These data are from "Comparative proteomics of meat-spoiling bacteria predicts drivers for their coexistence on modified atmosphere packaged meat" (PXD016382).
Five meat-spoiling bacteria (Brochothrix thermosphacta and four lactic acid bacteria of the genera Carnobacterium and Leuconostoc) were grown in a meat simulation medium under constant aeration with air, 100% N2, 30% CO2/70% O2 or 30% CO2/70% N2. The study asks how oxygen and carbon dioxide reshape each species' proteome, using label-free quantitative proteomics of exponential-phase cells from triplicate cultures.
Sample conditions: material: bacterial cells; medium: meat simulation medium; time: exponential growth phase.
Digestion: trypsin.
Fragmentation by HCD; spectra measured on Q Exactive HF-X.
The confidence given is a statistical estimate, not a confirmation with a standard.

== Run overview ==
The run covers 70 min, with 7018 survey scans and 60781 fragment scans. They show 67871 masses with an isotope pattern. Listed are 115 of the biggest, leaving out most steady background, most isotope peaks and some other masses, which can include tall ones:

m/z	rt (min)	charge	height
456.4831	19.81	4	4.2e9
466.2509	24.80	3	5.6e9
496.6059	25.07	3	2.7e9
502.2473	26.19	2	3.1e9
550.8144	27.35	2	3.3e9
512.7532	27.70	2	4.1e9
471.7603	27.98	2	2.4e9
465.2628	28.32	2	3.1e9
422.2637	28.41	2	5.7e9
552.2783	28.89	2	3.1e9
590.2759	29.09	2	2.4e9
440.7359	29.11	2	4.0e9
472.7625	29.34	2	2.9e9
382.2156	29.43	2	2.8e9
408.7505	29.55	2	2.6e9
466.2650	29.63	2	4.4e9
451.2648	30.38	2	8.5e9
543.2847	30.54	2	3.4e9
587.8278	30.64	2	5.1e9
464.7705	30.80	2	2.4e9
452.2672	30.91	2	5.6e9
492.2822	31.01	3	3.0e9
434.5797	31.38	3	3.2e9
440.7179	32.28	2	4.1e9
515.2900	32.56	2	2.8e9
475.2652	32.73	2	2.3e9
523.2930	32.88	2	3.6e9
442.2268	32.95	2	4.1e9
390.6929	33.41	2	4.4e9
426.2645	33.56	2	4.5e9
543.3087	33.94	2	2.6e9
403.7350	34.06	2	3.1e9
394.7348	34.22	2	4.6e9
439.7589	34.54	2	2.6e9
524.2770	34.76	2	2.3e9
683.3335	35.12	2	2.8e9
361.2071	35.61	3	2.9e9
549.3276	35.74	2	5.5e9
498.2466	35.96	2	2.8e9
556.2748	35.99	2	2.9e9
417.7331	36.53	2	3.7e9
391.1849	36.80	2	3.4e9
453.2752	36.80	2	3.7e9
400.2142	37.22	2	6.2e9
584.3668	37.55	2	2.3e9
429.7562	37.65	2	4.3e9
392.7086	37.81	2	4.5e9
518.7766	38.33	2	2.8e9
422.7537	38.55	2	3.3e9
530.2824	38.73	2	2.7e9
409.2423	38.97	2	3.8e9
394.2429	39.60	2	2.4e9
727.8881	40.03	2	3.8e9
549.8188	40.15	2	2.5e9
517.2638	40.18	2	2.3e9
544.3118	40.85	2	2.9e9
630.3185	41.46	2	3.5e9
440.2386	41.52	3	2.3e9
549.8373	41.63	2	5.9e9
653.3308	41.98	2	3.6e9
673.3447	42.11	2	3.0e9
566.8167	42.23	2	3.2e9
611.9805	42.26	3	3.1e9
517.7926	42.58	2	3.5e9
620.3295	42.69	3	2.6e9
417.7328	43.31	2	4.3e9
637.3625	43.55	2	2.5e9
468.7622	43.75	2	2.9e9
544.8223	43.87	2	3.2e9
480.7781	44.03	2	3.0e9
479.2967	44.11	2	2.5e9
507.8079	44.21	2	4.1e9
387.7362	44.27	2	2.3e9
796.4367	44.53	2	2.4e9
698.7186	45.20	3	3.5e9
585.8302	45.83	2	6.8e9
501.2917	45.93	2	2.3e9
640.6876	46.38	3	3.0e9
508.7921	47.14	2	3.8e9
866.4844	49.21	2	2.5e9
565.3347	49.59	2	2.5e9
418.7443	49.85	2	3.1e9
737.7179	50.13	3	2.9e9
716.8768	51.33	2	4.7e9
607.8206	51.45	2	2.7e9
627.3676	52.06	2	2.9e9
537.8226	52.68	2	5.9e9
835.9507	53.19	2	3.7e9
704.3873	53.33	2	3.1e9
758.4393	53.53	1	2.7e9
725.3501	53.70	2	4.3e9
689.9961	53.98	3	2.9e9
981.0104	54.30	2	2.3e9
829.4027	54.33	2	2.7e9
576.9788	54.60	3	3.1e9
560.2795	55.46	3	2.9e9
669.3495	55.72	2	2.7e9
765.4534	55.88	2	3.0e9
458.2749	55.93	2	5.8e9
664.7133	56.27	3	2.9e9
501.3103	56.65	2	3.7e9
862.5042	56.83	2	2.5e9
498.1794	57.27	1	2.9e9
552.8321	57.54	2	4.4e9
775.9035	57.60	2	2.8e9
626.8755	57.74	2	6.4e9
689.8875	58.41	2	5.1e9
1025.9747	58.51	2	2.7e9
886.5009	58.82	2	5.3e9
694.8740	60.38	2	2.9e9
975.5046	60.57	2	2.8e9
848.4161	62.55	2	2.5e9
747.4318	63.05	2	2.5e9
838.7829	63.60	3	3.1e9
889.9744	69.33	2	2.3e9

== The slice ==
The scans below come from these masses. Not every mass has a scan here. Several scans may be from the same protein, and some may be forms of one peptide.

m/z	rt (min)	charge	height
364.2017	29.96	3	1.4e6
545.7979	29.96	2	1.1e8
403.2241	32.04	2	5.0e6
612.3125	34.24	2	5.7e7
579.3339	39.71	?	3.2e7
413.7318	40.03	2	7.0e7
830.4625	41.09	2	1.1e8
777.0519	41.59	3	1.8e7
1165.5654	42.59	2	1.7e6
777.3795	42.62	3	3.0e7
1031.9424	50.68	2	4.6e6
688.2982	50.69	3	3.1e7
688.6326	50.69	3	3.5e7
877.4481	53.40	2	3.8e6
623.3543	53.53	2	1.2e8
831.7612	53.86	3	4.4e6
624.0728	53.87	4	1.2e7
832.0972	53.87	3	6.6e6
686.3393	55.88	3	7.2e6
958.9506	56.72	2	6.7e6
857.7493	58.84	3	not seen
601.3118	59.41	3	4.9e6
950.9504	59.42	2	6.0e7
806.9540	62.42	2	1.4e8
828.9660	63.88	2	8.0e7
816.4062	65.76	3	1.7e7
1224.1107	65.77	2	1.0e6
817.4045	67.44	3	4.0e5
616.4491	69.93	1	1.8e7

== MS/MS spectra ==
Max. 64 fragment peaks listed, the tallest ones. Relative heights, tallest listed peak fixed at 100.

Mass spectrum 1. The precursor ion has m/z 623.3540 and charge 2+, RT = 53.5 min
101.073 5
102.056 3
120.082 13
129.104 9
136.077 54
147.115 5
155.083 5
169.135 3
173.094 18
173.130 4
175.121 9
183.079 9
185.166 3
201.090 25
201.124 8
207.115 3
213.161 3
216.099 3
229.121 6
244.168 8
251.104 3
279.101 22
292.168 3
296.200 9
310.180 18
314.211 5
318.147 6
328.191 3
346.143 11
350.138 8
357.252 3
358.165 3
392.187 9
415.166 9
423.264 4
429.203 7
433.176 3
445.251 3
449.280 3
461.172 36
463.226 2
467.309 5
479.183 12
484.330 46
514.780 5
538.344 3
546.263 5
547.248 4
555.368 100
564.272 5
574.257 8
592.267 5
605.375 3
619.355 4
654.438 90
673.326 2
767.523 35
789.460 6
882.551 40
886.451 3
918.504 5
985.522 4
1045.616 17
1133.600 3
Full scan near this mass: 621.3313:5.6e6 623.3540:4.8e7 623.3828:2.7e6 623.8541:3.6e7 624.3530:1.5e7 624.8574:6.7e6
Match: EAYDLVAPVLR - secure
Fragment ions:
| m/z | ion |
|---|---|
| 175.121 | y(1) |
| 484.330 | y(4) |
| 555.368 | y(5) |
| 654.438 | y(6) |
| 767.523 | y(7) |
| 882.551 | y(8) |
| 1045.616 | y(9) |
| 201.090 | b(2) |
| 479.183 | b(4) |
| 592.267 | b(5) |
| 538.344 | y(5)-NH3 |
| 183.079 | b(2)-H2O |
| 346.143 | b(3)-H2O |
| 461.172 | b(4)-H2O |
| 574.257 | b(5)-H2O |
| 673.326 | b(6)-H2O |
| 102.056 | a(1) |
| 173.094 | a(2) |
| 564.272 | a(5) |
| 185.166 | LV-CO internal |
| 213.161 | LV internal |
| 229.121 | DL internal |
| 251.104 | YD-CO internal |
| 279.101 | YD internal |
| 328.191 | DLV internal |
| 350.138 | AYD internal |
| 392.187 | YDL internal |
| 463.226 | AYDL internal |
| 136.077 | immonium Y |
Probably mixed in: LSQEGLFDLPK, 2+, precursor 623.84. Ions: y(1) 147.115, b(2) 201.124, y(2) 244.168, y(3) 357.252, y(5) 619.355, y(7) 789.460, y(8) 918.504, y(10) 1133.600

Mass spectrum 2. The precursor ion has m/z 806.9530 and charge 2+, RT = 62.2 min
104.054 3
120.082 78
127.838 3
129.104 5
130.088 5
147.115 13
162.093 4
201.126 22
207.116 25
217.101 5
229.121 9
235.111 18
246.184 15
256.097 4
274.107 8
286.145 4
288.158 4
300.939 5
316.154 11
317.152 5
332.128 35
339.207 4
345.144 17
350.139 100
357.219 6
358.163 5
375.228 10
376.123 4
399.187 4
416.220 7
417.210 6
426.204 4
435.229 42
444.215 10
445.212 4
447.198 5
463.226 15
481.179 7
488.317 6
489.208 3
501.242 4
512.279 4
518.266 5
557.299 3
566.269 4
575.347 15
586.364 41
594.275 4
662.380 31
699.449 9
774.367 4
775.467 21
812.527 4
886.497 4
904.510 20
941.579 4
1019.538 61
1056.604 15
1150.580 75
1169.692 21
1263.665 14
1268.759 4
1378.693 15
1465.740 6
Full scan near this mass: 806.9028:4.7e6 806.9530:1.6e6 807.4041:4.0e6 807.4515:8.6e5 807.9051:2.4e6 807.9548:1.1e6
Match: GTDAVIDELLPQLTK - secure
Fragment ions:
| m/z | ion |
|---|---|
| 147.115 | y(1) |
| 586.364 | y(5) |
| 699.449 | y(6) |
| 812.527 | y(7) |
| 941.579 | y(8) |
| 1056.604 | y(9) |
| 1169.692 | y(10) |
| 1268.759 | y(11) |
| 274.107 | b(3) |
| 345.144 | b(4) |
| 444.215 | b(5) |
| 557.299 | b(6) |
| 129.104 | y(1)-H2O |
| 130.088 | y(1)-NH3 |
| 256.097 | b(3)-H2O |
| 426.204 | b(5)-H2O |
| 317.152 | a(4) |
| 416.220 | a(5) |

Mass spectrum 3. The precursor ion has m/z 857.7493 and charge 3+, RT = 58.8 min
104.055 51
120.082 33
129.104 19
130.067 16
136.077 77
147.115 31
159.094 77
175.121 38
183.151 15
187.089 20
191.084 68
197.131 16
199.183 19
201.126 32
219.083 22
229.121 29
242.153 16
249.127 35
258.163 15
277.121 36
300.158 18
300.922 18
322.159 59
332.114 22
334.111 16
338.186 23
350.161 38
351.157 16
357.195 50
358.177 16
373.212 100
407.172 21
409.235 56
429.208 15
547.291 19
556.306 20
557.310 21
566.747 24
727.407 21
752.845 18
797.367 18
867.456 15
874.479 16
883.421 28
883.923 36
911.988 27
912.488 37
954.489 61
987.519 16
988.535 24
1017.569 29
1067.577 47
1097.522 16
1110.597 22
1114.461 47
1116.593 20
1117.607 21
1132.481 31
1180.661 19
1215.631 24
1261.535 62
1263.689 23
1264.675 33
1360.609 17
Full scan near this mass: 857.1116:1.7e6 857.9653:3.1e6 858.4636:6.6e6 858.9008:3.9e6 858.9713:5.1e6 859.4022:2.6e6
Match: M(+15.99)VHNGIEYGDMQLISESYDILK - probable
Fragment ions:
| m/z | ion |
|---|---|
| 147.115 | y(1) |
| 867.456 | y(7) |
| 954.489 | y(8) |
| 1067.577 | y(9) |
| 1180.661 | y(10) |
| 797.367 | b(7) |
| 1132.481 | b(10) |
| 566.747 | b(10)++ |
| 752.845 | b(13)++ |
| 129.104 | y(1)-H2O |
| 300.158 | GIE internal |
| 104.055 | immonium M |
| 136.077 | immonium Y |

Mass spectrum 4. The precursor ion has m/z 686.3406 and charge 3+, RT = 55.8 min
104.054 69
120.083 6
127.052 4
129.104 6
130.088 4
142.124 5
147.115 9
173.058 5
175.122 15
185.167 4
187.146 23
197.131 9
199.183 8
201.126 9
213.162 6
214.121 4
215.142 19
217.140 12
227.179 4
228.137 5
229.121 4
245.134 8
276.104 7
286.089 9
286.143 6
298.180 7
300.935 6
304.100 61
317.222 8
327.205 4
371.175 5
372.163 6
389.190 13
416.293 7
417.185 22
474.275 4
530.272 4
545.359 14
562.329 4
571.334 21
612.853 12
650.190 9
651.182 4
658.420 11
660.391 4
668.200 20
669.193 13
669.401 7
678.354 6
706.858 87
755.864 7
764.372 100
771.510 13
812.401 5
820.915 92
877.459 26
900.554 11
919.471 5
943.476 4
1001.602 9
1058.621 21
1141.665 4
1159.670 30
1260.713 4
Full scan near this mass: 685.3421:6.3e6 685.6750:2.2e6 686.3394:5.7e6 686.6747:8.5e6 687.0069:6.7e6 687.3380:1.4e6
Match: GDMLIDGGNTFFEDTIRR - probable
Fragment ions:
| m/z | ion |
|---|---|
| 175.122 | y(1) |
| 545.359 | y(4) |
| 660.391 | y(5) |
| 706.858 | y(12)++ |
| 764.372 | y(13)++ |
| 820.915 | y(14)++ |
| 877.459 | y(15)++ |
| 173.058 | b(2) |
| 304.100 | b(3) |
| 417.185 | b(4) |
| 530.272 | b(5) |
| 919.471 | y(7)-NH3 |
| 755.864 | y(13)-NH3++ |
| 812.401 | y(14)-NH3++ |
| 286.089 | b(3)-H2O |
| 276.104 | a(3) |
| 389.190 | a(4) |
| 187.146 | TI-CO internal |
| 197.131 | TI-H2O internal |
| 199.183 | LI-CO internal |
| 201.126 | ID-CO internal |
| 215.142 | TI internal |
| 217.140 | ML-CO internal |
| 227.179 | LI internal |
| 229.121 | ID internal |
| 245.134 | ML internal |
| 286.143 | IDG internal |
| 104.054 | immonium M |
| 120.083 | immonium F |

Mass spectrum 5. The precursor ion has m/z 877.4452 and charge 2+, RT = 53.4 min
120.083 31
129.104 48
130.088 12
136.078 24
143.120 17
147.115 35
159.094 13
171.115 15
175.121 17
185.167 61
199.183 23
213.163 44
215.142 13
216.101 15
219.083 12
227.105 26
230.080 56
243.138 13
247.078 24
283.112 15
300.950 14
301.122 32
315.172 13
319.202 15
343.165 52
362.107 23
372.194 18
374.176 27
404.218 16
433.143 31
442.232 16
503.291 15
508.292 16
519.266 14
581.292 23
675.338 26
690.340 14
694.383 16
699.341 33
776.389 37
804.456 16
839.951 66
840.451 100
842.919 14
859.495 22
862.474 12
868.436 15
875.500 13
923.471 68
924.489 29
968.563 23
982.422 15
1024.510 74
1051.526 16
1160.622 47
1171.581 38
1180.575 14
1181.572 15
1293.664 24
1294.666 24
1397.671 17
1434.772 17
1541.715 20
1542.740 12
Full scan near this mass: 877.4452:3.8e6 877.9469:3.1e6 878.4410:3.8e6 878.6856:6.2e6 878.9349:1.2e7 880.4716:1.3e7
Match: VLSGPEFTFTGDVDAAK - secure
Fragment ions:
| m/z | ion |
|---|---|
| 147.115 | y(1) |
| 404.218 | y(4) |
| 503.291 | y(5) |
| 675.338 | y(7) |
| 776.389 | y(8) |
| 923.471 | y(9) |
| 1024.510 | y(10) |
| 1171.581 | y(11) |
| 1397.671 | y(13) |
| 699.341 | y(13)++ |
| 1541.715 | y(15) |
| 213.163 | b(2) |
| 129.104 | y(1)-H2O |
| 130.088 | y(1)-NH3 |
| 690.340 | y(13)-H2O++ |
| 185.167 | a(2) |
| 868.436 | p-H2O++ |
| 374.176 | PEF internal |
| 120.083 | immonium F |

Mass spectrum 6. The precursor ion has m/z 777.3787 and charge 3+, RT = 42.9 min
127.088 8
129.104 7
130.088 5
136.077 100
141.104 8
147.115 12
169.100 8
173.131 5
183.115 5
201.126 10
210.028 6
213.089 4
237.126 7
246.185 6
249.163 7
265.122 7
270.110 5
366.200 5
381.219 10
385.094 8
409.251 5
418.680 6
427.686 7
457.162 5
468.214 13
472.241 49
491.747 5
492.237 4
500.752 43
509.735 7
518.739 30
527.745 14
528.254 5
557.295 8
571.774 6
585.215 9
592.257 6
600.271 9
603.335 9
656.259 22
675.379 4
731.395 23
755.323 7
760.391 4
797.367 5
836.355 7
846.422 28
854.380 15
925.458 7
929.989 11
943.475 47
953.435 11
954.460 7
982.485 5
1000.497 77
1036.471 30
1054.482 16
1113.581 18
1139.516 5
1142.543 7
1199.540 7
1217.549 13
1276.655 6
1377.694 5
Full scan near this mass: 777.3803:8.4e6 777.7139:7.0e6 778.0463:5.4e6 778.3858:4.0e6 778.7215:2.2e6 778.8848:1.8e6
Match: APEDDQPTVTYIGPN(+0.98)GAGHYVK - secure
Fragment ions:
| m/z | ion |
|---|---|
| 147.115 | y(1) |
| 246.185 | y(2) |
| 409.251 | y(3) |
| 603.335 | y(5) |
| 731.395 | y(7) |
| 366.200 | y(7)++ |
| 846.422 | y(8) |
| 943.475 | y(9) |
| 472.241 | y(9)++ |
| 1000.497 | y(10) |
| 500.752 | y(10)++ |
| 1113.581 | y(11) |
| 557.295 | y(11)++ |
| 1276.655 | y(12) |
| 1377.694 | y(13) |
| 169.100 | b(2) |
| 656.259 | b(6) |
| 953.435 | b(9) |
| 1054.482 | b(10) |
| 1217.549 | b(11) |
| 129.104 | y(1)-H2O |
| 130.088 | y(1)-NH3 |
| 492.237 | y(10)-NH3++ |
| 836.355 | b(8)-H2O |
| 1036.471 | b(10)-H2O |
| 1199.540 | b(11)-H2O |
| 141.104 | a(2) |
| 173.131 | TV-CO internal |
| 183.115 | TV-H2O internal |
| 201.126 | TV internal |
| 213.089 | PN(+0.98) internal |
| 237.126 | TY-CO internal |
| 265.122 | TY internal |
| 270.110 | GPN(+0.98) internal |
| 457.162 | PEDD internal |
| 675.379 | PTVTYI internal |
| 136.077 | immonium Y |

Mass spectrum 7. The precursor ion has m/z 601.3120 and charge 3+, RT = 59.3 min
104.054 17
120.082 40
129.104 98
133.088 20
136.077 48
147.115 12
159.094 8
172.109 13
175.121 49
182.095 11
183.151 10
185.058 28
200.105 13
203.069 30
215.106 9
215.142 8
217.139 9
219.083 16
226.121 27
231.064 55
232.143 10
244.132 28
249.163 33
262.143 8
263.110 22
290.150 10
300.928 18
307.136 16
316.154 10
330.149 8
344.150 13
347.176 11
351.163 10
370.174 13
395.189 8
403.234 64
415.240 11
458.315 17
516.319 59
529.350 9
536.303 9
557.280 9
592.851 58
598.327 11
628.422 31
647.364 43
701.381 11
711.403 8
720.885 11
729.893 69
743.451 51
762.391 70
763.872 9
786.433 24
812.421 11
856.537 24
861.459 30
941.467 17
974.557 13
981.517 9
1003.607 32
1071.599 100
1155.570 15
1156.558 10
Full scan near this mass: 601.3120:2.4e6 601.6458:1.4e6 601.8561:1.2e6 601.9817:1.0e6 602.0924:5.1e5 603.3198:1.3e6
Match: DDLGSDKPIVDMILDR - secure
Fragment ions:
| m/z | ion |
|---|---|
| 175.121 | y(1) |
| 290.150 | y(2) |
| 403.234 | y(3) |
| 516.319 | y(4) |
| 647.364 | y(5) |
| 762.391 | y(6) |
| 861.459 | y(7) |
| 1071.599 | y(9) |
| 536.303 | y(9)++ |
| 701.381 | y(12)++ |
| 729.893 | y(13)++ |
| 786.433 | y(14)++ |
| 231.064 | b(2) |
| 344.150 | b(3) |
| 941.467 | b(9) |
| 1155.570 | b(11) |
| 720.885 | y(13)-H2O++ |
| 203.069 | a(2) |
| 316.154 | a(3) |
| 215.106 | VD internal |
| 244.132 | DK internal |
| 104.054 | immonium M |
Probably mixed in: QAFIDGILLGR, 2+, precursor 601.86. Ions: b(2) 200.105, y(2) 232.143, b(3) 347.176, y(4) 458.315, y(6) 628.422, y(7) 743.451, y(8) 856.537, y(9) 1003.607

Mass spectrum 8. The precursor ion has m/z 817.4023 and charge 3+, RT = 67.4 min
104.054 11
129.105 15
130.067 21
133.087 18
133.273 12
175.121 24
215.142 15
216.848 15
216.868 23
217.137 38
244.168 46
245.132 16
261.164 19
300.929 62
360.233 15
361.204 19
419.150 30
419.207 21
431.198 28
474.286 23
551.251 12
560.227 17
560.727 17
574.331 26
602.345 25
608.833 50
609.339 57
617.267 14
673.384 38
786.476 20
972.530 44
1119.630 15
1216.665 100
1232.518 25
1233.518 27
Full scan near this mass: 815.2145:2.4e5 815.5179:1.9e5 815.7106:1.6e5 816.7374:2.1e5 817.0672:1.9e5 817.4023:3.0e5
Match: MASNHYNWDLPFGELAQLWR via the M+2 peak - probable
Fragment ions:
| m/z | ion |
|---|---|
| 175.121 | y(1) |
| 361.204 | y(2) |
| 474.286 | y(3) |
| 602.345 | y(4) |
| 673.384 | y(5) |
| 786.476 | y(6) |
| 972.530 | y(8) |
| 1216.665 | y(10) |
| 608.833 | y(10)++ |
| 560.227 | b(9)++ |
| 1232.518 | b(10) |
| 217.137 | PF-CO internal |
| 245.132 | PF internal |
| 431.198 | PFGE internal |
| 104.054 | immonium M |
| 560.727 | b(9)++ 13C |
| 609.339 | y(10)++ 13C |
| 1233.518 | b(10) 13C |

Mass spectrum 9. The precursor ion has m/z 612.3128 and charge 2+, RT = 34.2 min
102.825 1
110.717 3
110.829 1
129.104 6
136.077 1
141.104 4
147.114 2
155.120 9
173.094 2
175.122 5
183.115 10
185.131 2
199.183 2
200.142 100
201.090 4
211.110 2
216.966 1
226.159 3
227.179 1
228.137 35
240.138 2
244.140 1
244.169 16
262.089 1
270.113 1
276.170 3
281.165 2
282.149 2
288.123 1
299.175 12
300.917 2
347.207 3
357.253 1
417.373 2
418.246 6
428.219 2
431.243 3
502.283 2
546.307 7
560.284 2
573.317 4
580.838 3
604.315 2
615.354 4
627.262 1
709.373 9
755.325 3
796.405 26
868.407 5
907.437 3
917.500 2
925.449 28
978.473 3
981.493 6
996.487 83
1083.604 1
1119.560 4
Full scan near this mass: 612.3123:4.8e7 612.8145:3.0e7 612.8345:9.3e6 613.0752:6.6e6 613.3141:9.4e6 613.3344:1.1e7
Match: NIAESYQAATR - secure
Fragment ions:
| m/z | ion |
|---|---|
| 175.122 | y(1) |
| 276.170 | y(2) |
| 347.207 | y(3) |
| 418.246 | y(4) |
| 546.307 | y(5) |
| 709.373 | y(6) |
| 796.405 | y(7) |
| 925.449 | y(8) |
| 996.487 | y(9) |
| 228.137 | b(2) |
| 299.175 | b(3) |
| 428.219 | b(4) |
| 907.437 | y(8)-H2O |
| 978.473 | y(9)-H2O |
| 211.110 | b(2)-NH3 |
| 281.165 | b(3)-H2O |
| 282.149 | b(3)-NH3 |
| 200.142 | a(2) |
| 173.094 | AT internal |
| 185.131 | IA internal |
| 201.090 | AE internal |
| 270.113 | AES-H2O internal |
| 288.123 | AES internal |
| 136.077 | immonium Y |
Probably mixed in: NM(+15.99)EHVQIIPK, 2+, precursor 612.83. Ions: y(1) 147.114, y(2) 244.169, b(2) 262.089, y(3) 357.253, b(5) 627.262, b(6) 755.325, b(7) 868.407, b(8) 981.493

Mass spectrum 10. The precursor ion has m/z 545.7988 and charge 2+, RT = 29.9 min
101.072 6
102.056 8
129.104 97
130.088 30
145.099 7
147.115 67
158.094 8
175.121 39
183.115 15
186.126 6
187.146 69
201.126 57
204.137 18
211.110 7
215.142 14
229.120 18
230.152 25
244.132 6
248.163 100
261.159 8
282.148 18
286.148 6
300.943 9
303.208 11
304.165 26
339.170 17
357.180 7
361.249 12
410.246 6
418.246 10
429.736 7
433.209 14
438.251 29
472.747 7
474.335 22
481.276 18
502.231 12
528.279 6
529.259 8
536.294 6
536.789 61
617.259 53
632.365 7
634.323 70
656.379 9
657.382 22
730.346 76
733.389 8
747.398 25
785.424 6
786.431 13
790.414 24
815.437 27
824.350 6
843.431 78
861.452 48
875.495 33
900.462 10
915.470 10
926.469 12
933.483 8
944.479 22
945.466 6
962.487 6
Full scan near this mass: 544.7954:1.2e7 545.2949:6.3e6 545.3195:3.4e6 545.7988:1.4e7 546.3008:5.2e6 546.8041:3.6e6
Match: ERTDDLITK - secure
Fragment ions:
| m/z | ion |
|---|---|
| 147.115 | y(1) |
| 248.163 | y(2) |
| 361.249 | y(3) |
| 474.335 | y(4) |
| 481.276 | y(8)++ |
| 502.231 | b(4) |
| 617.259 | b(5) |
| 730.346 | b(6) |
| 843.431 | b(7) |
| 944.479 | b(8) |
| 472.747 | b(8)++ |
| 129.104 | y(1)-H2O |
| 130.088 | y(1)-NH3 |
| 230.152 | y(2)-H2O |
| 926.469 | b(8)-H2O |
| 102.056 | a(1) |
| 815.437 | a(7) |
| 536.789 | p-H2O++ |
| 201.126 | DL-CO internal |
| 229.120 | DL internal |
Probably mixed in: TIKDTVEVGK, 2+, precursor 545.32. Ions: y(2) 204.137, b(2) 215.142, y(3) 303.208, y(6) 632.365, y(7) 747.398, y(8) 875.495

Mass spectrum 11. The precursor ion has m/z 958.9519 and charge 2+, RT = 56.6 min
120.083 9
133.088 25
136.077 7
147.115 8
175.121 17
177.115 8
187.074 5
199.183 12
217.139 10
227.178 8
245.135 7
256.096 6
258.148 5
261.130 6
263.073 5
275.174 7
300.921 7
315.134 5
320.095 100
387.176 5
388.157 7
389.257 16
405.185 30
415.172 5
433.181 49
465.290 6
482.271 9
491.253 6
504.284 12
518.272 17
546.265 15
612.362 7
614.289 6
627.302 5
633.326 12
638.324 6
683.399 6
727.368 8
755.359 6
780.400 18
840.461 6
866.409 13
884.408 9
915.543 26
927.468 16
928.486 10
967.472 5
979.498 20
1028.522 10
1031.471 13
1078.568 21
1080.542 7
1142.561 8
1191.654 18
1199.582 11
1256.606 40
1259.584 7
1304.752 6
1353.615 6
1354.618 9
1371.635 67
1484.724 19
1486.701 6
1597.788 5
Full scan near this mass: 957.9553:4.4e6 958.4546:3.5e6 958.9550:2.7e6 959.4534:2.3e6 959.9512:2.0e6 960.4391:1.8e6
Match: GDM(+15.99)LIDGGNTFFEDTIR - secure
Fragment ions:
| m/z | ion |
|---|---|
| 175.121 | y(1) |
| 389.257 | y(3) |
| 504.284 | y(4) |
| 633.326 | y(5) |
| 780.400 | y(6) |
| 927.468 | y(7) |
| 1028.522 | y(8) |
| 1142.561 | y(9) |
| 1199.582 | y(10) |
| 1256.606 | y(11) |
| 1371.635 | y(12) |
| 1484.724 | y(13) |
| 320.095 | b(3) |
| 433.181 | b(4) |
| 546.265 | b(5) |
| 1353.615 | y(12)-H2O |
| 1354.618 | y(12)-NH3 |
| 256.096 | b(3)-CH4SO |
| 415.172 | b(4)-H2O |
| 405.185 | a(4) |
| 518.272 | a(5) |
| 199.183 | LI-CO internal |
| 227.178 | LI internal |
| 261.130 | M(+15.99)L internal |
| 263.073 | DM(+15.99) internal |
| 120.083 | immonium F |
Probably mixed in: LGEGEQLLVINNFTDQK, 2+, precursor 959.51. Ions: y(1) 147.115, y(2) 275.174, y(4) 491.253, b(6) 614.289, y(5) 638.324, b(7) 727.368, b(8) 840.461, y(7) 866.409, y(8) 979.498, y(9) 1078.568, y(10) 1191.654

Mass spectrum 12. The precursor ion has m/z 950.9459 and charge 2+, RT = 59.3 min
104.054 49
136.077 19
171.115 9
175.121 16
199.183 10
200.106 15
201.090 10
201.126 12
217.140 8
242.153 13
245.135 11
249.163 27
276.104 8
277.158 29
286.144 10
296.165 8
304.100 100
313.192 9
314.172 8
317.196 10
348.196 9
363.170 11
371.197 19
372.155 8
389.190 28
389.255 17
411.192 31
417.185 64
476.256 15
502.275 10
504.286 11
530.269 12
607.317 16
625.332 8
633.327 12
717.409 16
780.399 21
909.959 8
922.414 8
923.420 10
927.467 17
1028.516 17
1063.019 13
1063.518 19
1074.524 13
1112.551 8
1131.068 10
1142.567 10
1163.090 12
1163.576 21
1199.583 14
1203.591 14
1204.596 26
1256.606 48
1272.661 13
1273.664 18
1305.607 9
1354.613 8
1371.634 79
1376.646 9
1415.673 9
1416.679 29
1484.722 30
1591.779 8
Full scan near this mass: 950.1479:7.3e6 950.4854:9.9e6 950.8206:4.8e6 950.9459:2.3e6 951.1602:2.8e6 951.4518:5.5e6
Against scan 11, the neutral mass is about 16.01 Da lighter. Shared peaks include that scan's y(6), y(7), y(8), y(9), y(10), y(11), y(12) and y(13).
Match: GDMLIDGGNTFFEDTIR - probable
Fragment ions:
| m/z | ion |
|---|---|
| 175.121 | y(1) |
| 389.255 | y(3) |
| 504.286 | y(4) |
| 633.327 | y(5) |
| 780.399 | y(6) |
| 927.467 | y(7) |
| 1028.516 | y(8) |
| 1142.567 | y(9) |
| 1199.583 | y(10) |
| 1256.606 | y(11) |
| 1371.634 | y(12) |
| 1484.722 | y(13) |
| 304.100 | b(3) |
| 417.185 | b(4) |
| 530.269 | b(5) |
| 1354.613 | y(12)-NH3 |
| 276.104 | a(3) |
| 389.190 | a(4) |
| 502.275 | a(5) |
| 217.140 | ML-CO internal |
| 245.135 | ML internal |
| 286.144 | IDG internal |
| 363.170 | NTF internal |
| 104.054 | immonium M |
Probably mixed in: AVAELPDPLAGPYDEWR, 2+, precursor 949.98. Ions: b(2) 171.115, b(3) 242.153, b(4) 371.197, y(7) 922.414, y(10) 1203.591, y(12) 1415.673

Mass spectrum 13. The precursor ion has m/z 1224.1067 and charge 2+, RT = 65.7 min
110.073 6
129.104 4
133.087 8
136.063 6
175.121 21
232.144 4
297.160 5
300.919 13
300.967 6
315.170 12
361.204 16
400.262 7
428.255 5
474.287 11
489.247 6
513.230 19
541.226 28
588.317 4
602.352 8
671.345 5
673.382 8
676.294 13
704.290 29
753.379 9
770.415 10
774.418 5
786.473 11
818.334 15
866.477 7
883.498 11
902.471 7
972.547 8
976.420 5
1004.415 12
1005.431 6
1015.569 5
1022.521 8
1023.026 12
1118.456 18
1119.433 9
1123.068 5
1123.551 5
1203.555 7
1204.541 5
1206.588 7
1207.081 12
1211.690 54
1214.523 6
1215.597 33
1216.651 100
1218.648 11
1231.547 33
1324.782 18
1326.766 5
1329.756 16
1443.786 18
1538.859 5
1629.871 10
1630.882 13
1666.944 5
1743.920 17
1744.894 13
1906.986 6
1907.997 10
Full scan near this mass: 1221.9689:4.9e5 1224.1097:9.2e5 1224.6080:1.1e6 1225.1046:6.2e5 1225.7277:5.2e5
Match: MASNHYNWNLPFGELAQLWR - secure
Fragment ions:
| m/z | ion |
|---|---|
| 175.121 | y(1) |
| 361.204 | y(2) |
| 474.287 | y(3) |
| 602.352 | y(4) |
| 673.382 | y(5) |
| 786.473 | y(6) |
| 972.547 | y(8) |
| 1216.651 | y(10) |
| 1329.756 | y(11) |
| 1443.786 | y(12) |
| 1629.871 | y(13) |
| 1743.920 | y(14) |
| 1906.986 | y(15) |
| 1022.521 | y(16)++ |
| 1123.068 | y(18)++ |
| 541.226 | b(5) |
| 704.290 | b(6) |
| 818.334 | b(7) |
| 1004.415 | b(8) |
| 1118.456 | b(9) |
| 1231.547 | b(10) |
| 1214.523 | b(10)-NH3 |
| 513.230 | a(5) |
| 676.294 | a(6) |
| 976.420 | a(8) |
| 1203.555 | a(10) |
| 1215.597 | p-NH3++ |
| 110.073 | immonium H |
| 1023.026 | y(16)++ 13C |
| 1630.882 | y(13) 13C |
| 1907.997 | y(15) 13C |

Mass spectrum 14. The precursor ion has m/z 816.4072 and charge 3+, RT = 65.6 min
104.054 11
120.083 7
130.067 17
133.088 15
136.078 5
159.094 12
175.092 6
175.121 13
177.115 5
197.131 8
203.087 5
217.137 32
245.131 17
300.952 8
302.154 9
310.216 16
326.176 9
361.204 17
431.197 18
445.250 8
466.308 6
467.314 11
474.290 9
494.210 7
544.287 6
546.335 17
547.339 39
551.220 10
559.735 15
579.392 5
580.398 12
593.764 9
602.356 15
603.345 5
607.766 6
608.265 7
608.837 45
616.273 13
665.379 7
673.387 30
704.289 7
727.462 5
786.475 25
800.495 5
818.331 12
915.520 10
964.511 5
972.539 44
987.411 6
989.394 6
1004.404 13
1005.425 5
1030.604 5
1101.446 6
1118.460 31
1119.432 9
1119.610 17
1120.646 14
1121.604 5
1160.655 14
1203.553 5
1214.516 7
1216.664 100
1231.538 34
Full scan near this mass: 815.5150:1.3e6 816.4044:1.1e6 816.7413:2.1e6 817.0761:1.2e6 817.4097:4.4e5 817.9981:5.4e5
Same neutral mass as scan 13, at another charge and at about the same time. The peaks in common include scan 13's y(1), y(2), y(3), y(4), y(5), y(6), y(8) and y(10).
Match: MASNHYNWNLPFGELAQLWR - secure
Fragment ions:
| m/z | ion |
|---|---|
| 175.121 | y(1) |
| 361.204 | y(2) |
| 474.290 | y(3) |
| 602.356 | y(4) |
| 673.387 | y(5) |
| 786.475 | y(6) |
| 915.520 | y(7) |
| 972.539 | y(8) |
| 1119.610 | y(9) |
| 1216.664 | y(10) |
| 608.837 | y(10)++ |
| 665.379 | y(11)++ |
| 203.087 | b(2) |
| 704.289 | b(6) |
| 818.331 | b(7) |
| 1004.404 | b(8) |
| 1118.460 | b(9) |
| 559.735 | b(9)++ |
| 1231.538 | b(10) |
| 616.273 | b(10)++ |
| 1101.446 | b(9)-NH3 |
| 551.220 | b(9)-NH3++ |
| 1214.516 | b(10)-NH3 |
| 607.766 | b(10)-NH3++ |
| 175.092 | a(2) |
| 1203.553 | a(10) |
| 217.137 | PF-CO internal |
| 245.131 | PF internal |
| 302.154 | PFG internal |
| 431.197 | PFGE internal |
| 544.287 | PFGEL internal |
| 104.054 | immonium M |
| 120.083 | immonium F |
| 136.078 | immonium Y |
| 159.094 | immonium W |
| 608.265 | b(10)-NH3++ 13C |

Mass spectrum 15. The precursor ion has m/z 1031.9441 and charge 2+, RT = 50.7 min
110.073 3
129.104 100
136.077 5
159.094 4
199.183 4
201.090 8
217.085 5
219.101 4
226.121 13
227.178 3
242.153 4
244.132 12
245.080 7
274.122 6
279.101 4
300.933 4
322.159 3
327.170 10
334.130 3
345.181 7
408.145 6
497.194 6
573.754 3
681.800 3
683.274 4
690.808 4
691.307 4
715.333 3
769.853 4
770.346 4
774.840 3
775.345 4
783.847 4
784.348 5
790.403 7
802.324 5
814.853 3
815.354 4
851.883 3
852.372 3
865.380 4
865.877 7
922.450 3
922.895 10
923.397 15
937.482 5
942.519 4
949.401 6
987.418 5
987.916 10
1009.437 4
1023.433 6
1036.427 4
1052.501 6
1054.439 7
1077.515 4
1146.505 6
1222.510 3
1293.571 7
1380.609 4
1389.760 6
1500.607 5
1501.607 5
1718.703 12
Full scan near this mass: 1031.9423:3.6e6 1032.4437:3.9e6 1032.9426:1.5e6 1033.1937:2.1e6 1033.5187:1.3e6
Match: TDKPSGEMYHFSWYDEA - secure
Fragment ions:
| m/z | ion |
|---|---|
| 219.101 | y(2) |
| 334.130 | y(3) |
| 497.194 | y(4) |
| 683.274 | y(5) |
| 1054.439 | y(8) |
| 1718.703 | y(14) |
| 217.085 | b(2) |
| 345.181 | b(3) |
| 715.333 | b(7) |
| 1009.437 | b(9) |
| 1146.505 | b(10) |
| 573.754 | b(10)++ |
| 1293.571 | b(11) |
| 1380.609 | b(12) |
| 690.808 | b(12)++ |
| 783.847 | b(13)++ |
| 865.380 | b(14)++ |
| 922.895 | b(15)++ |
| 987.418 | b(16)++ |
| 201.090 | y(2)-H2O |
| 1036.427 | y(8)-H2O |
| 802.324 | y(13)-H2O++ |
| 327.170 | b(3)-H2O |
| 681.800 | b(12)-H2O++ |
| 774.840 | b(13)-H2O++ |
| 1023.433 | p-NH3++ |
| 408.145 | YDE internal |
| 110.073 | immonium H |
| 136.077 | immonium Y |
| 159.094 | immonium W |
| 691.307 | b(12)++ 13C |
| 775.345 | b(13)-H2O++ 13C |
| 784.348 | b(13)++ 13C |
| 865.877 | b(14)++ 13C |
| 923.397 | b(15)++ 13C |
| 987.916 | b(16)++ 13C |

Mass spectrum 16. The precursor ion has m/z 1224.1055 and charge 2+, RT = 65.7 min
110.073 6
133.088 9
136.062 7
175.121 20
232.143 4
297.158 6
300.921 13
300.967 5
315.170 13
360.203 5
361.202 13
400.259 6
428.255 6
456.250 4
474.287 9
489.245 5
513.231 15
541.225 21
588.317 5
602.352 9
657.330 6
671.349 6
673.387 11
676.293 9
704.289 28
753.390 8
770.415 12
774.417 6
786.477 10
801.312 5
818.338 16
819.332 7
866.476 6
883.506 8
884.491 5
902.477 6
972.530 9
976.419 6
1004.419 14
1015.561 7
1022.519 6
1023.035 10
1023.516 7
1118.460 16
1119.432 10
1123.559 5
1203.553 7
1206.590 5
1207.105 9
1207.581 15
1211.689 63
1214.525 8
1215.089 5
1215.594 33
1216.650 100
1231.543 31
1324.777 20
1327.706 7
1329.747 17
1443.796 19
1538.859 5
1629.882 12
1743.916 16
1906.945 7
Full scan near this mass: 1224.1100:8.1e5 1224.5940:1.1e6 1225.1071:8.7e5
The same precursor as scan 13 and at about the same time. The peaks in common include scan 13's y(6), y(8), y(10), y(11), y(12), y(13), y(14) and y(16)++.
Match: MASNHYNWNLPFGELAQLWR - secure
Fragment ions:
| m/z | ion |
|---|---|
| 175.121 | y(1) |
| 361.202 | y(2) |
| 474.287 | y(3) |
| 602.352 | y(4) |
| 673.387 | y(5) |
| 786.477 | y(6) |
| 972.530 | y(8) |
| 1216.650 | y(10) |
| 1329.747 | y(11) |
| 1443.796 | y(12) |
| 1629.882 | y(13) |
| 1743.916 | y(14) |
| 1022.519 | y(16)++ |
| 541.225 | b(5) |
| 704.289 | b(6) |
| 818.338 | b(7) |
| 1004.419 | b(8) |
| 1118.460 | b(9) |
| 1231.543 | b(10) |
| 801.312 | b(7)-NH3 |
| 1214.525 | b(10)-NH3 |
| 513.231 | a(5) |
| 676.293 | a(6) |
| 976.419 | a(8) |
| 1203.553 | a(10) |
| 1215.089 | p-H2O++ |
| 1215.594 | p-NH3++ |
| 110.073 | immonium H |

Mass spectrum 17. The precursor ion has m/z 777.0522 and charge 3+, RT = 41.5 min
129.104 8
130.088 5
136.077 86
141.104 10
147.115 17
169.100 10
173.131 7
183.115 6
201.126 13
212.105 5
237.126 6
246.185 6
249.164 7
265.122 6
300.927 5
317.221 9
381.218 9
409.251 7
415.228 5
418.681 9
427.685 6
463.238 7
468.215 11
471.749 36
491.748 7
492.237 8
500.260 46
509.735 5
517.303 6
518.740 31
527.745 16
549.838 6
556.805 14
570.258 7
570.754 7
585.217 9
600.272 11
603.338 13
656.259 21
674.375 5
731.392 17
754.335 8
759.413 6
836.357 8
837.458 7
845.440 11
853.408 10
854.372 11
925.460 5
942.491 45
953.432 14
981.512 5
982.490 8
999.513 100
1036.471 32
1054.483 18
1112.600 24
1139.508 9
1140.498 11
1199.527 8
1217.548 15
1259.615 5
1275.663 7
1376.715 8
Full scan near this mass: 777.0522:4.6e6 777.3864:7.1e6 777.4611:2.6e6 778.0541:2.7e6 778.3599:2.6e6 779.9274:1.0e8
Compared with scan 6, this peptide measures about 0.98 Da lighter. Shared peaks include that scan's b(9), b(10), b(11), y(1), y(2), y(3), y(5) and y(7). Shifted by that mass, divided by the ion's charge: scan 6's y(8) to 845.440, y(9) to 942.491, y(9)++ to 471.749, y(10) to 999.513, y(10)++ to 500.260.
Match: APEDDQPTVTYIGPNGAGHYVK - secure
Fragment ions:
| m/z | ion |
|---|---|
| 147.115 | y(1) |
| 246.185 | y(2) |
| 409.251 | y(3) |
| 603.338 | y(5) |
| 674.375 | y(6) |
| 731.392 | y(7) |
| 845.440 | y(8) |
| 942.491 | y(9) |
| 471.749 | y(9)++ |
| 999.513 | y(10) |
| 500.260 | y(10)++ |
| 1112.600 | y(11) |
| 556.805 | y(11)++ |
| 1275.663 | y(12) |
| 1376.715 | y(13) |
| 169.100 | b(2) |
| 656.259 | b(6) |
| 854.372 | b(8) |
| 953.432 | b(9) |
| 1054.483 | b(10) |
| 1217.548 | b(11) |
| 129.104 | y(1)-H2O |
| 130.088 | y(1)-NH3 |
| 925.460 | y(9)-NH3 |
| 463.238 | y(9)-NH3++ |
| 982.490 | y(10)-NH3 |
| 491.748 | y(10)-NH3++ |
| 836.357 | b(8)-H2O |
| 1036.471 | b(10)-H2O |
| 1199.527 | b(11)-H2O |
| 141.104 | a(2) |
| 173.131 | TV-CO internal |
| 183.115 | TV-H2O internal |
| 201.126 | TV internal |
| 212.105 | PN internal |
| 237.126 | TY-CO internal |
| 265.122 | TY internal |
| 136.077 | immonium Y |

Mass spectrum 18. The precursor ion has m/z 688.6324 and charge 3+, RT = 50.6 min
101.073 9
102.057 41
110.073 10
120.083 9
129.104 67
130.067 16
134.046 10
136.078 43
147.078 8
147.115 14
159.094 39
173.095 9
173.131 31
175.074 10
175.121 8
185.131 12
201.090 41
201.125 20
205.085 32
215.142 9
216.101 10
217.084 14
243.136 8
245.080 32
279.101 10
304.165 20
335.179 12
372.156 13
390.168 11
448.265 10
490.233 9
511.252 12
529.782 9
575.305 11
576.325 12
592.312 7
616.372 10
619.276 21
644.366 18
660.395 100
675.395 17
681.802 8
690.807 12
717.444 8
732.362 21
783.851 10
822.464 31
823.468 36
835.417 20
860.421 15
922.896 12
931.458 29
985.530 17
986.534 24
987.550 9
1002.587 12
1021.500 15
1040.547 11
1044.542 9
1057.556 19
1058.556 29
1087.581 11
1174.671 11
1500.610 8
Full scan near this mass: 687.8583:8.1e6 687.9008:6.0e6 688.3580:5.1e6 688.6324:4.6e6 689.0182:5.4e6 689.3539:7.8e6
Match: TDKPSGEMYHFSWYDEA via the M+1 peak - favoured
Fragment ions:
| m/z | ion |
|---|---|
| 217.084 | b(2) |
| 173.095 | b(3)++ |
| 690.807 | b(12)++ |
| 783.851 | b(13)++ |
| 922.896 | b(15)++ |
| 201.090 | y(2)-H2O |
| 511.252 | b(5)-H2O |
| 681.802 | b(12)-H2O++ |
| 102.057 | immonium E |
| 110.073 | immonium H |
| 120.083 | immonium F |
| 136.078 | immonium Y |
| 159.094 | immonium W |

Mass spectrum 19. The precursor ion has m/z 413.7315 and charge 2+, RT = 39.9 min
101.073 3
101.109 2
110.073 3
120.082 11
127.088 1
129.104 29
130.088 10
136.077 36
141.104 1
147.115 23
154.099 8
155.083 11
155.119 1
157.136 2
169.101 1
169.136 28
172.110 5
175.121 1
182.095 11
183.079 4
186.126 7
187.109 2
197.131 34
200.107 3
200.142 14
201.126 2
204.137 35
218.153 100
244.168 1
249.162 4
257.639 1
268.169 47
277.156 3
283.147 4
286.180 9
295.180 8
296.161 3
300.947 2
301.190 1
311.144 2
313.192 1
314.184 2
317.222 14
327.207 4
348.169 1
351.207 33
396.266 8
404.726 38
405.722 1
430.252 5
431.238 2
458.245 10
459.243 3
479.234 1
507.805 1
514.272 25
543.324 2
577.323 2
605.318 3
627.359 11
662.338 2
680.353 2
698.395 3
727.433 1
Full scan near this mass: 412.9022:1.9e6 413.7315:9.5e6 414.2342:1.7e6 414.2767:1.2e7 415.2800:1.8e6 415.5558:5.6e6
Match: QALYFGK - secure
Fragment ions:
| m/z | ion |
|---|---|
| 147.115 | y(1) |
| 204.137 | y(2) |
| 351.207 | y(3) |
| 514.272 | y(4) |
| 257.639 | y(4)++ |
| 627.359 | y(5) |
| 314.184 | y(5)++ |
| 698.395 | y(6) |
| 200.107 | b(2) |
| 313.192 | b(3) |
| 680.353 | b(6) |
| 129.104 | y(1)-H2O |
| 130.088 | y(1)-NH3 |
| 186.126 | y(2)-H2O |
| 187.109 | y(2)-NH3 |
| 182.095 | b(2)-H2O |
| 183.079 | b(2)-NH3 |
| 295.180 | b(3)-H2O |
| 296.161 | b(3)-NH3 |
| 458.245 | b(4)-H2O |
| 605.318 | b(5)-H2O |
| 662.338 | b(6)-H2O |
| 101.073 | a(1) |
| 172.110 | a(2) |
| 404.726 | p-H2O++ |
| 249.162 | LY-CO internal |
| 277.156 | LY internal |
| 283.147 | YF-CO internal |
| 311.144 | YF internal |
| 101.109 | immonium K |
| 120.082 | immonium F |
| 136.077 | immonium Y |

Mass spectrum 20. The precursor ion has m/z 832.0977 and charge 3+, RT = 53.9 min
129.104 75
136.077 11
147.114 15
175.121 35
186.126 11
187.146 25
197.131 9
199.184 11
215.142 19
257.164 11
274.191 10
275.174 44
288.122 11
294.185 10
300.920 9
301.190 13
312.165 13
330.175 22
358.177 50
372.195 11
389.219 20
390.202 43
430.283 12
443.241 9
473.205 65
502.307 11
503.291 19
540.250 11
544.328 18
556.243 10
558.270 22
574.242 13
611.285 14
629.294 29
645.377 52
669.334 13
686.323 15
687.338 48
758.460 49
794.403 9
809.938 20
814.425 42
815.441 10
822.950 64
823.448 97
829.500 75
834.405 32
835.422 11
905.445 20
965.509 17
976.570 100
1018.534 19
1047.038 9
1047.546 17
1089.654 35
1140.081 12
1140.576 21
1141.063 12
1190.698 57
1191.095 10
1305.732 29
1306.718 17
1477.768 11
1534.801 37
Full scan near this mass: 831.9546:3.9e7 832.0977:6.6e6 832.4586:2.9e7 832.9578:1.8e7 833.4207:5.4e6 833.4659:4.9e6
Match: ITDAYSTNHNLHNLLLDTYFK via the M+1 peak - probable
Fragment ions:
| m/z | ion |
|---|---|
| 147.114 | y(1) |
| 294.185 | y(2) |
| 965.509 | y(16)++ |
| 1047.038 | y(17)++ |
| 1140.081 | y(19)++ |
| 215.142 | b(2) |
| 129.104 | y(1)-H2O |
| 197.131 | b(2)-H2O |
| 187.146 | a(2) |
| 136.077 | immonium Y |
| 1047.546 | y(17)++ 13C |
| 1140.576 | y(19)++ 13C |

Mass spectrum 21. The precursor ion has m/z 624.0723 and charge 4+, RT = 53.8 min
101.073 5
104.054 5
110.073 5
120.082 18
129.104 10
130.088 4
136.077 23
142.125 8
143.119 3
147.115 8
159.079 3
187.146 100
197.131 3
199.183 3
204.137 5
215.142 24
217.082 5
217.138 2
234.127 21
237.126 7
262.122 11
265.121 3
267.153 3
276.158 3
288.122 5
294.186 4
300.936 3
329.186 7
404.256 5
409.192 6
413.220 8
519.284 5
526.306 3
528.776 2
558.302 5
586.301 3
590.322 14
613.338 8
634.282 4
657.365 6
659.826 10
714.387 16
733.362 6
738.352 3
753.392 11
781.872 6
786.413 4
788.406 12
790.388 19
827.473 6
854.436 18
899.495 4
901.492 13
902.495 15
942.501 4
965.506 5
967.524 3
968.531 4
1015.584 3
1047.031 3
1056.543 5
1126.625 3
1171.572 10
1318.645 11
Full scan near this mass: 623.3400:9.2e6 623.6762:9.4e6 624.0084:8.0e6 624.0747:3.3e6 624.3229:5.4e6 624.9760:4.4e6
Match: ITDAYSTNHNLHNLLLDTYFK - probable
Fragment ions:
| m/z | ion |
|---|---|
| 147.115 | y(1) |
| 294.186 | y(2) |
| 558.302 | y(4) |
| 786.413 | y(6) |
| 899.495 | y(7) |
| 1126.625 | y(9) |
| 965.506 | y(16)++ |
| 1047.031 | y(17)++ |
| 215.142 | b(2) |
| 854.436 | b(15)++ |
| 129.104 | y(1)-H2O |
| 130.088 | y(1)-NH3 |
| 197.131 | b(2)-H2O |
| 187.146 | a(2) |
| 217.082 | TD internal |
| 237.126 | TY-CO internal |
| 265.121 | TY internal |
| 288.122 | TDA internal |
| 110.073 | immonium H |
| 120.082 | immonium F |
| 136.077 | immonium Y |
Probably mixed in: KLTNEAMLITYADSLGK, 3+, precursor 623.34. Ions: y(2) 204.137, y(4) 404.256, y(5) 519.284, y(6) 590.322, b(6) 657.365, b(7) 788.406, b(8) 901.492, y(9) 967.524

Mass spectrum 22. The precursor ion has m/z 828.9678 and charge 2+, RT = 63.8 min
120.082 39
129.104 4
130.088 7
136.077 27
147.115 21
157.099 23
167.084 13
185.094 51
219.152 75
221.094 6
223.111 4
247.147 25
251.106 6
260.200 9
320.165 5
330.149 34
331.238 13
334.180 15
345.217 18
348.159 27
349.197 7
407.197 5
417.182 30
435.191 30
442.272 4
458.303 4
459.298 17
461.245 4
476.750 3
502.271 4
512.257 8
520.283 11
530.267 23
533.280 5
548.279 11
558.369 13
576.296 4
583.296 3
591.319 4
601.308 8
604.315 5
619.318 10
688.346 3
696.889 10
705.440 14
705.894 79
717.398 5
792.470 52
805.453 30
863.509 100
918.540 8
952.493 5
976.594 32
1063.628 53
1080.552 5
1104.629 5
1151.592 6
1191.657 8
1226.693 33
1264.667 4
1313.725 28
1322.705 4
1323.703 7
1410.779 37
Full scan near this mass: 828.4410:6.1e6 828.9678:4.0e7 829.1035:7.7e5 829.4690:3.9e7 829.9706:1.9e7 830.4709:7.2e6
Match: FVPSYSIASFVQAIK - secure
Fragment ions:
| m/z | ion |
|---|---|
| 147.115 | y(1) |
| 260.200 | y(2) |
| 331.238 | y(3) |
| 459.298 | y(4) |
| 558.369 | y(5) |
| 705.440 | y(6) |
| 792.470 | y(7) |
| 863.509 | y(8) |
| 976.594 | y(9) |
| 1063.628 | y(10) |
| 1226.693 | y(11) |
| 1313.725 | y(12) |
| 1410.779 | y(13) |
| 705.894 | y(13)++ |
| 247.147 | b(2) |
| 952.493 | b(9) |
| 129.104 | y(1)-H2O |
| 130.088 | y(1)-NH3 |
| 442.272 | y(4)-NH3 |
| 696.889 | y(13)-H2O++ |
| 219.152 | a(2) |
| 157.099 | PS-CO internal |
| 167.084 | PS-H2O internal |
| 185.094 | PS internal |
| 223.111 | SY-CO internal |
| 251.106 | SY internal |
| 330.149 | PSY-H2O internal |
| 348.159 | PSY internal |
| 435.191 | PSYS internal |
| 548.279 | PSYSI internal |
| 619.318 | PSYSIA internal |
| 120.082 | immonium F |
| 136.077 | immonium Y |
Probably mixed in: YGIMSWIPSYLPTK, 2+, precursor 828.44. Ions: b(2) 221.094, b(3) 334.180, y(3) 345.217, y(4) 458.303, y(7) 805.453, y(8) 918.540, y(9) 1104.629, y(10) 1191.657, y(11) 1322.705

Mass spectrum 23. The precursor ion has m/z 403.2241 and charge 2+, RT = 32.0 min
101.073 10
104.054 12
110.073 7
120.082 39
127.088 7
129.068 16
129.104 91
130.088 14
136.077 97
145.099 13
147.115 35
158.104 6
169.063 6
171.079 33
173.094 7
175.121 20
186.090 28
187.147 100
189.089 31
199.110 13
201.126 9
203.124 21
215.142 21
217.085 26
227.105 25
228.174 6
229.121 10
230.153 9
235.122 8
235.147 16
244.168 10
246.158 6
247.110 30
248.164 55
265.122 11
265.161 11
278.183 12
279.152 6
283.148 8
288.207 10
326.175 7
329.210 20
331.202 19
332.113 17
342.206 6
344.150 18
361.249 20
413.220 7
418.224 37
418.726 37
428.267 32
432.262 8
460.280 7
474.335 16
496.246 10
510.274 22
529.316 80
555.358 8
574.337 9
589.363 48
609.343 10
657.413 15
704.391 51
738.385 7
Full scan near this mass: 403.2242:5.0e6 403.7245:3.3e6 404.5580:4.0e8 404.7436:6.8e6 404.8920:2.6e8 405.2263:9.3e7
Compared with scan 10, this peptide measures about 285.15 Da lighter. Recurring here: scan 10's y(1), y(2), y(3) and y(4). Moved by the same mass: that scan's b(4) to 217.085 (b(2) here), b(5) to 332.113 (b(3) here).
Match: TDDLITK - secure
Fragment ions:
| m/z | ion |
|---|---|
| 147.115 | y(1) |
| 248.164 | y(2) |
| 361.249 | y(3) |
| 474.335 | y(4) |
| 589.363 | y(5) |
| 704.391 | y(6) |
| 217.085 | b(2) |
| 332.113 | b(3) |
| 129.104 | y(1)-H2O |
| 130.088 | y(1)-NH3 |
| 230.153 | y(2)-H2O |
| 189.089 | a(2) |
| 342.206 | DLI internal |
| 344.150 | DDL internal |

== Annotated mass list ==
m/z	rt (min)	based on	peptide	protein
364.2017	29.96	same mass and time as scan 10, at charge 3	ERTDDLITK	gndA
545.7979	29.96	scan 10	ERTDDLITK	gndA
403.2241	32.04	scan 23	TDDLITK	gndA
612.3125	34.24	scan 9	NIAESYQAATR	gndA
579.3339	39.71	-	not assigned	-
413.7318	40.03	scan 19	QALYFGK	gndA
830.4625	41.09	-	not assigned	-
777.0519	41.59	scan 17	APEDDQPTVTYIGPNGAGHYVK	gndA
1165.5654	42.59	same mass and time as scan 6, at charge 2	APEDDQPTVTYIGPN(+0.98)GAGHYVK	gndA
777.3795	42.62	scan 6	APEDDQPTVTYIGPN(+0.98)GAGHYVK	gndA
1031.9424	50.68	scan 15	TDKPSGEMYHFSWYDEA	gndA
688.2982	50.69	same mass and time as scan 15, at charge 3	TDKPSGEMYHFSWYDEA	gndA
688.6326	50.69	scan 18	TDKPSGEMYHFSWYDEA via the M+1 peak (uncertain)	gndA, if the peptide is right
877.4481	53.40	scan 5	VLSGPEFTFTGDVDAAK	gndA
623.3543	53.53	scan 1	EAYDLVAPVLR	gndA
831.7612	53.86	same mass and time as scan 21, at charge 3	ITDAYSTNHNLHNLLLDTYFK	gndA
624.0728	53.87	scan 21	ITDAYSTNHNLHNLLLDTYFK	gndA
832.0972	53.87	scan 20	ITDAYSTNHNLHNLLLDTYFK via the M+1 peak	gndA
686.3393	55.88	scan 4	GDMLIDGGNTFFEDTIRR	gndA
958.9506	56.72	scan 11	GDM(+15.99)LIDGGNTFFEDTIR	gndA
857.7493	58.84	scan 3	M(+15.99)VHNGIEYGDMQLISESYDILK	gndA
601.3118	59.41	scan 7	DDLGSDKPIVDMILDR	gndA
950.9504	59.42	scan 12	GDMLIDGGNTFFEDTIR	gndA
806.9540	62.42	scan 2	GTDAVIDELLPQLTK	a variant or close relative of gndA
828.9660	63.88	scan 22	FVPSYSIASFVQAIK	gndA
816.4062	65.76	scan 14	MASNHYNWNLPFGELAQLWR	gndA
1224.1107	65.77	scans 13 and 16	MASNHYNWNLPFGELAQLWR	gndA
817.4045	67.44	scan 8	MASNHYNWDLPFGELAQLWR via the M+2 peak	gndA (or a close relative)
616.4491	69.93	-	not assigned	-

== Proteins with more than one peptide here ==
- Scans 1, 2, 3, 4, 5, 6, 7, 8, 9, 10, 11, 12, 13, 14, 15, 16, 17, 19, 20, 21, 22 and 23: 17 peptides of 6-phosphogluconate dehydrogenase, decarboxylating (gndA, A0AB35FZZ9) or of its close relatives. Scan 18 may belong here too.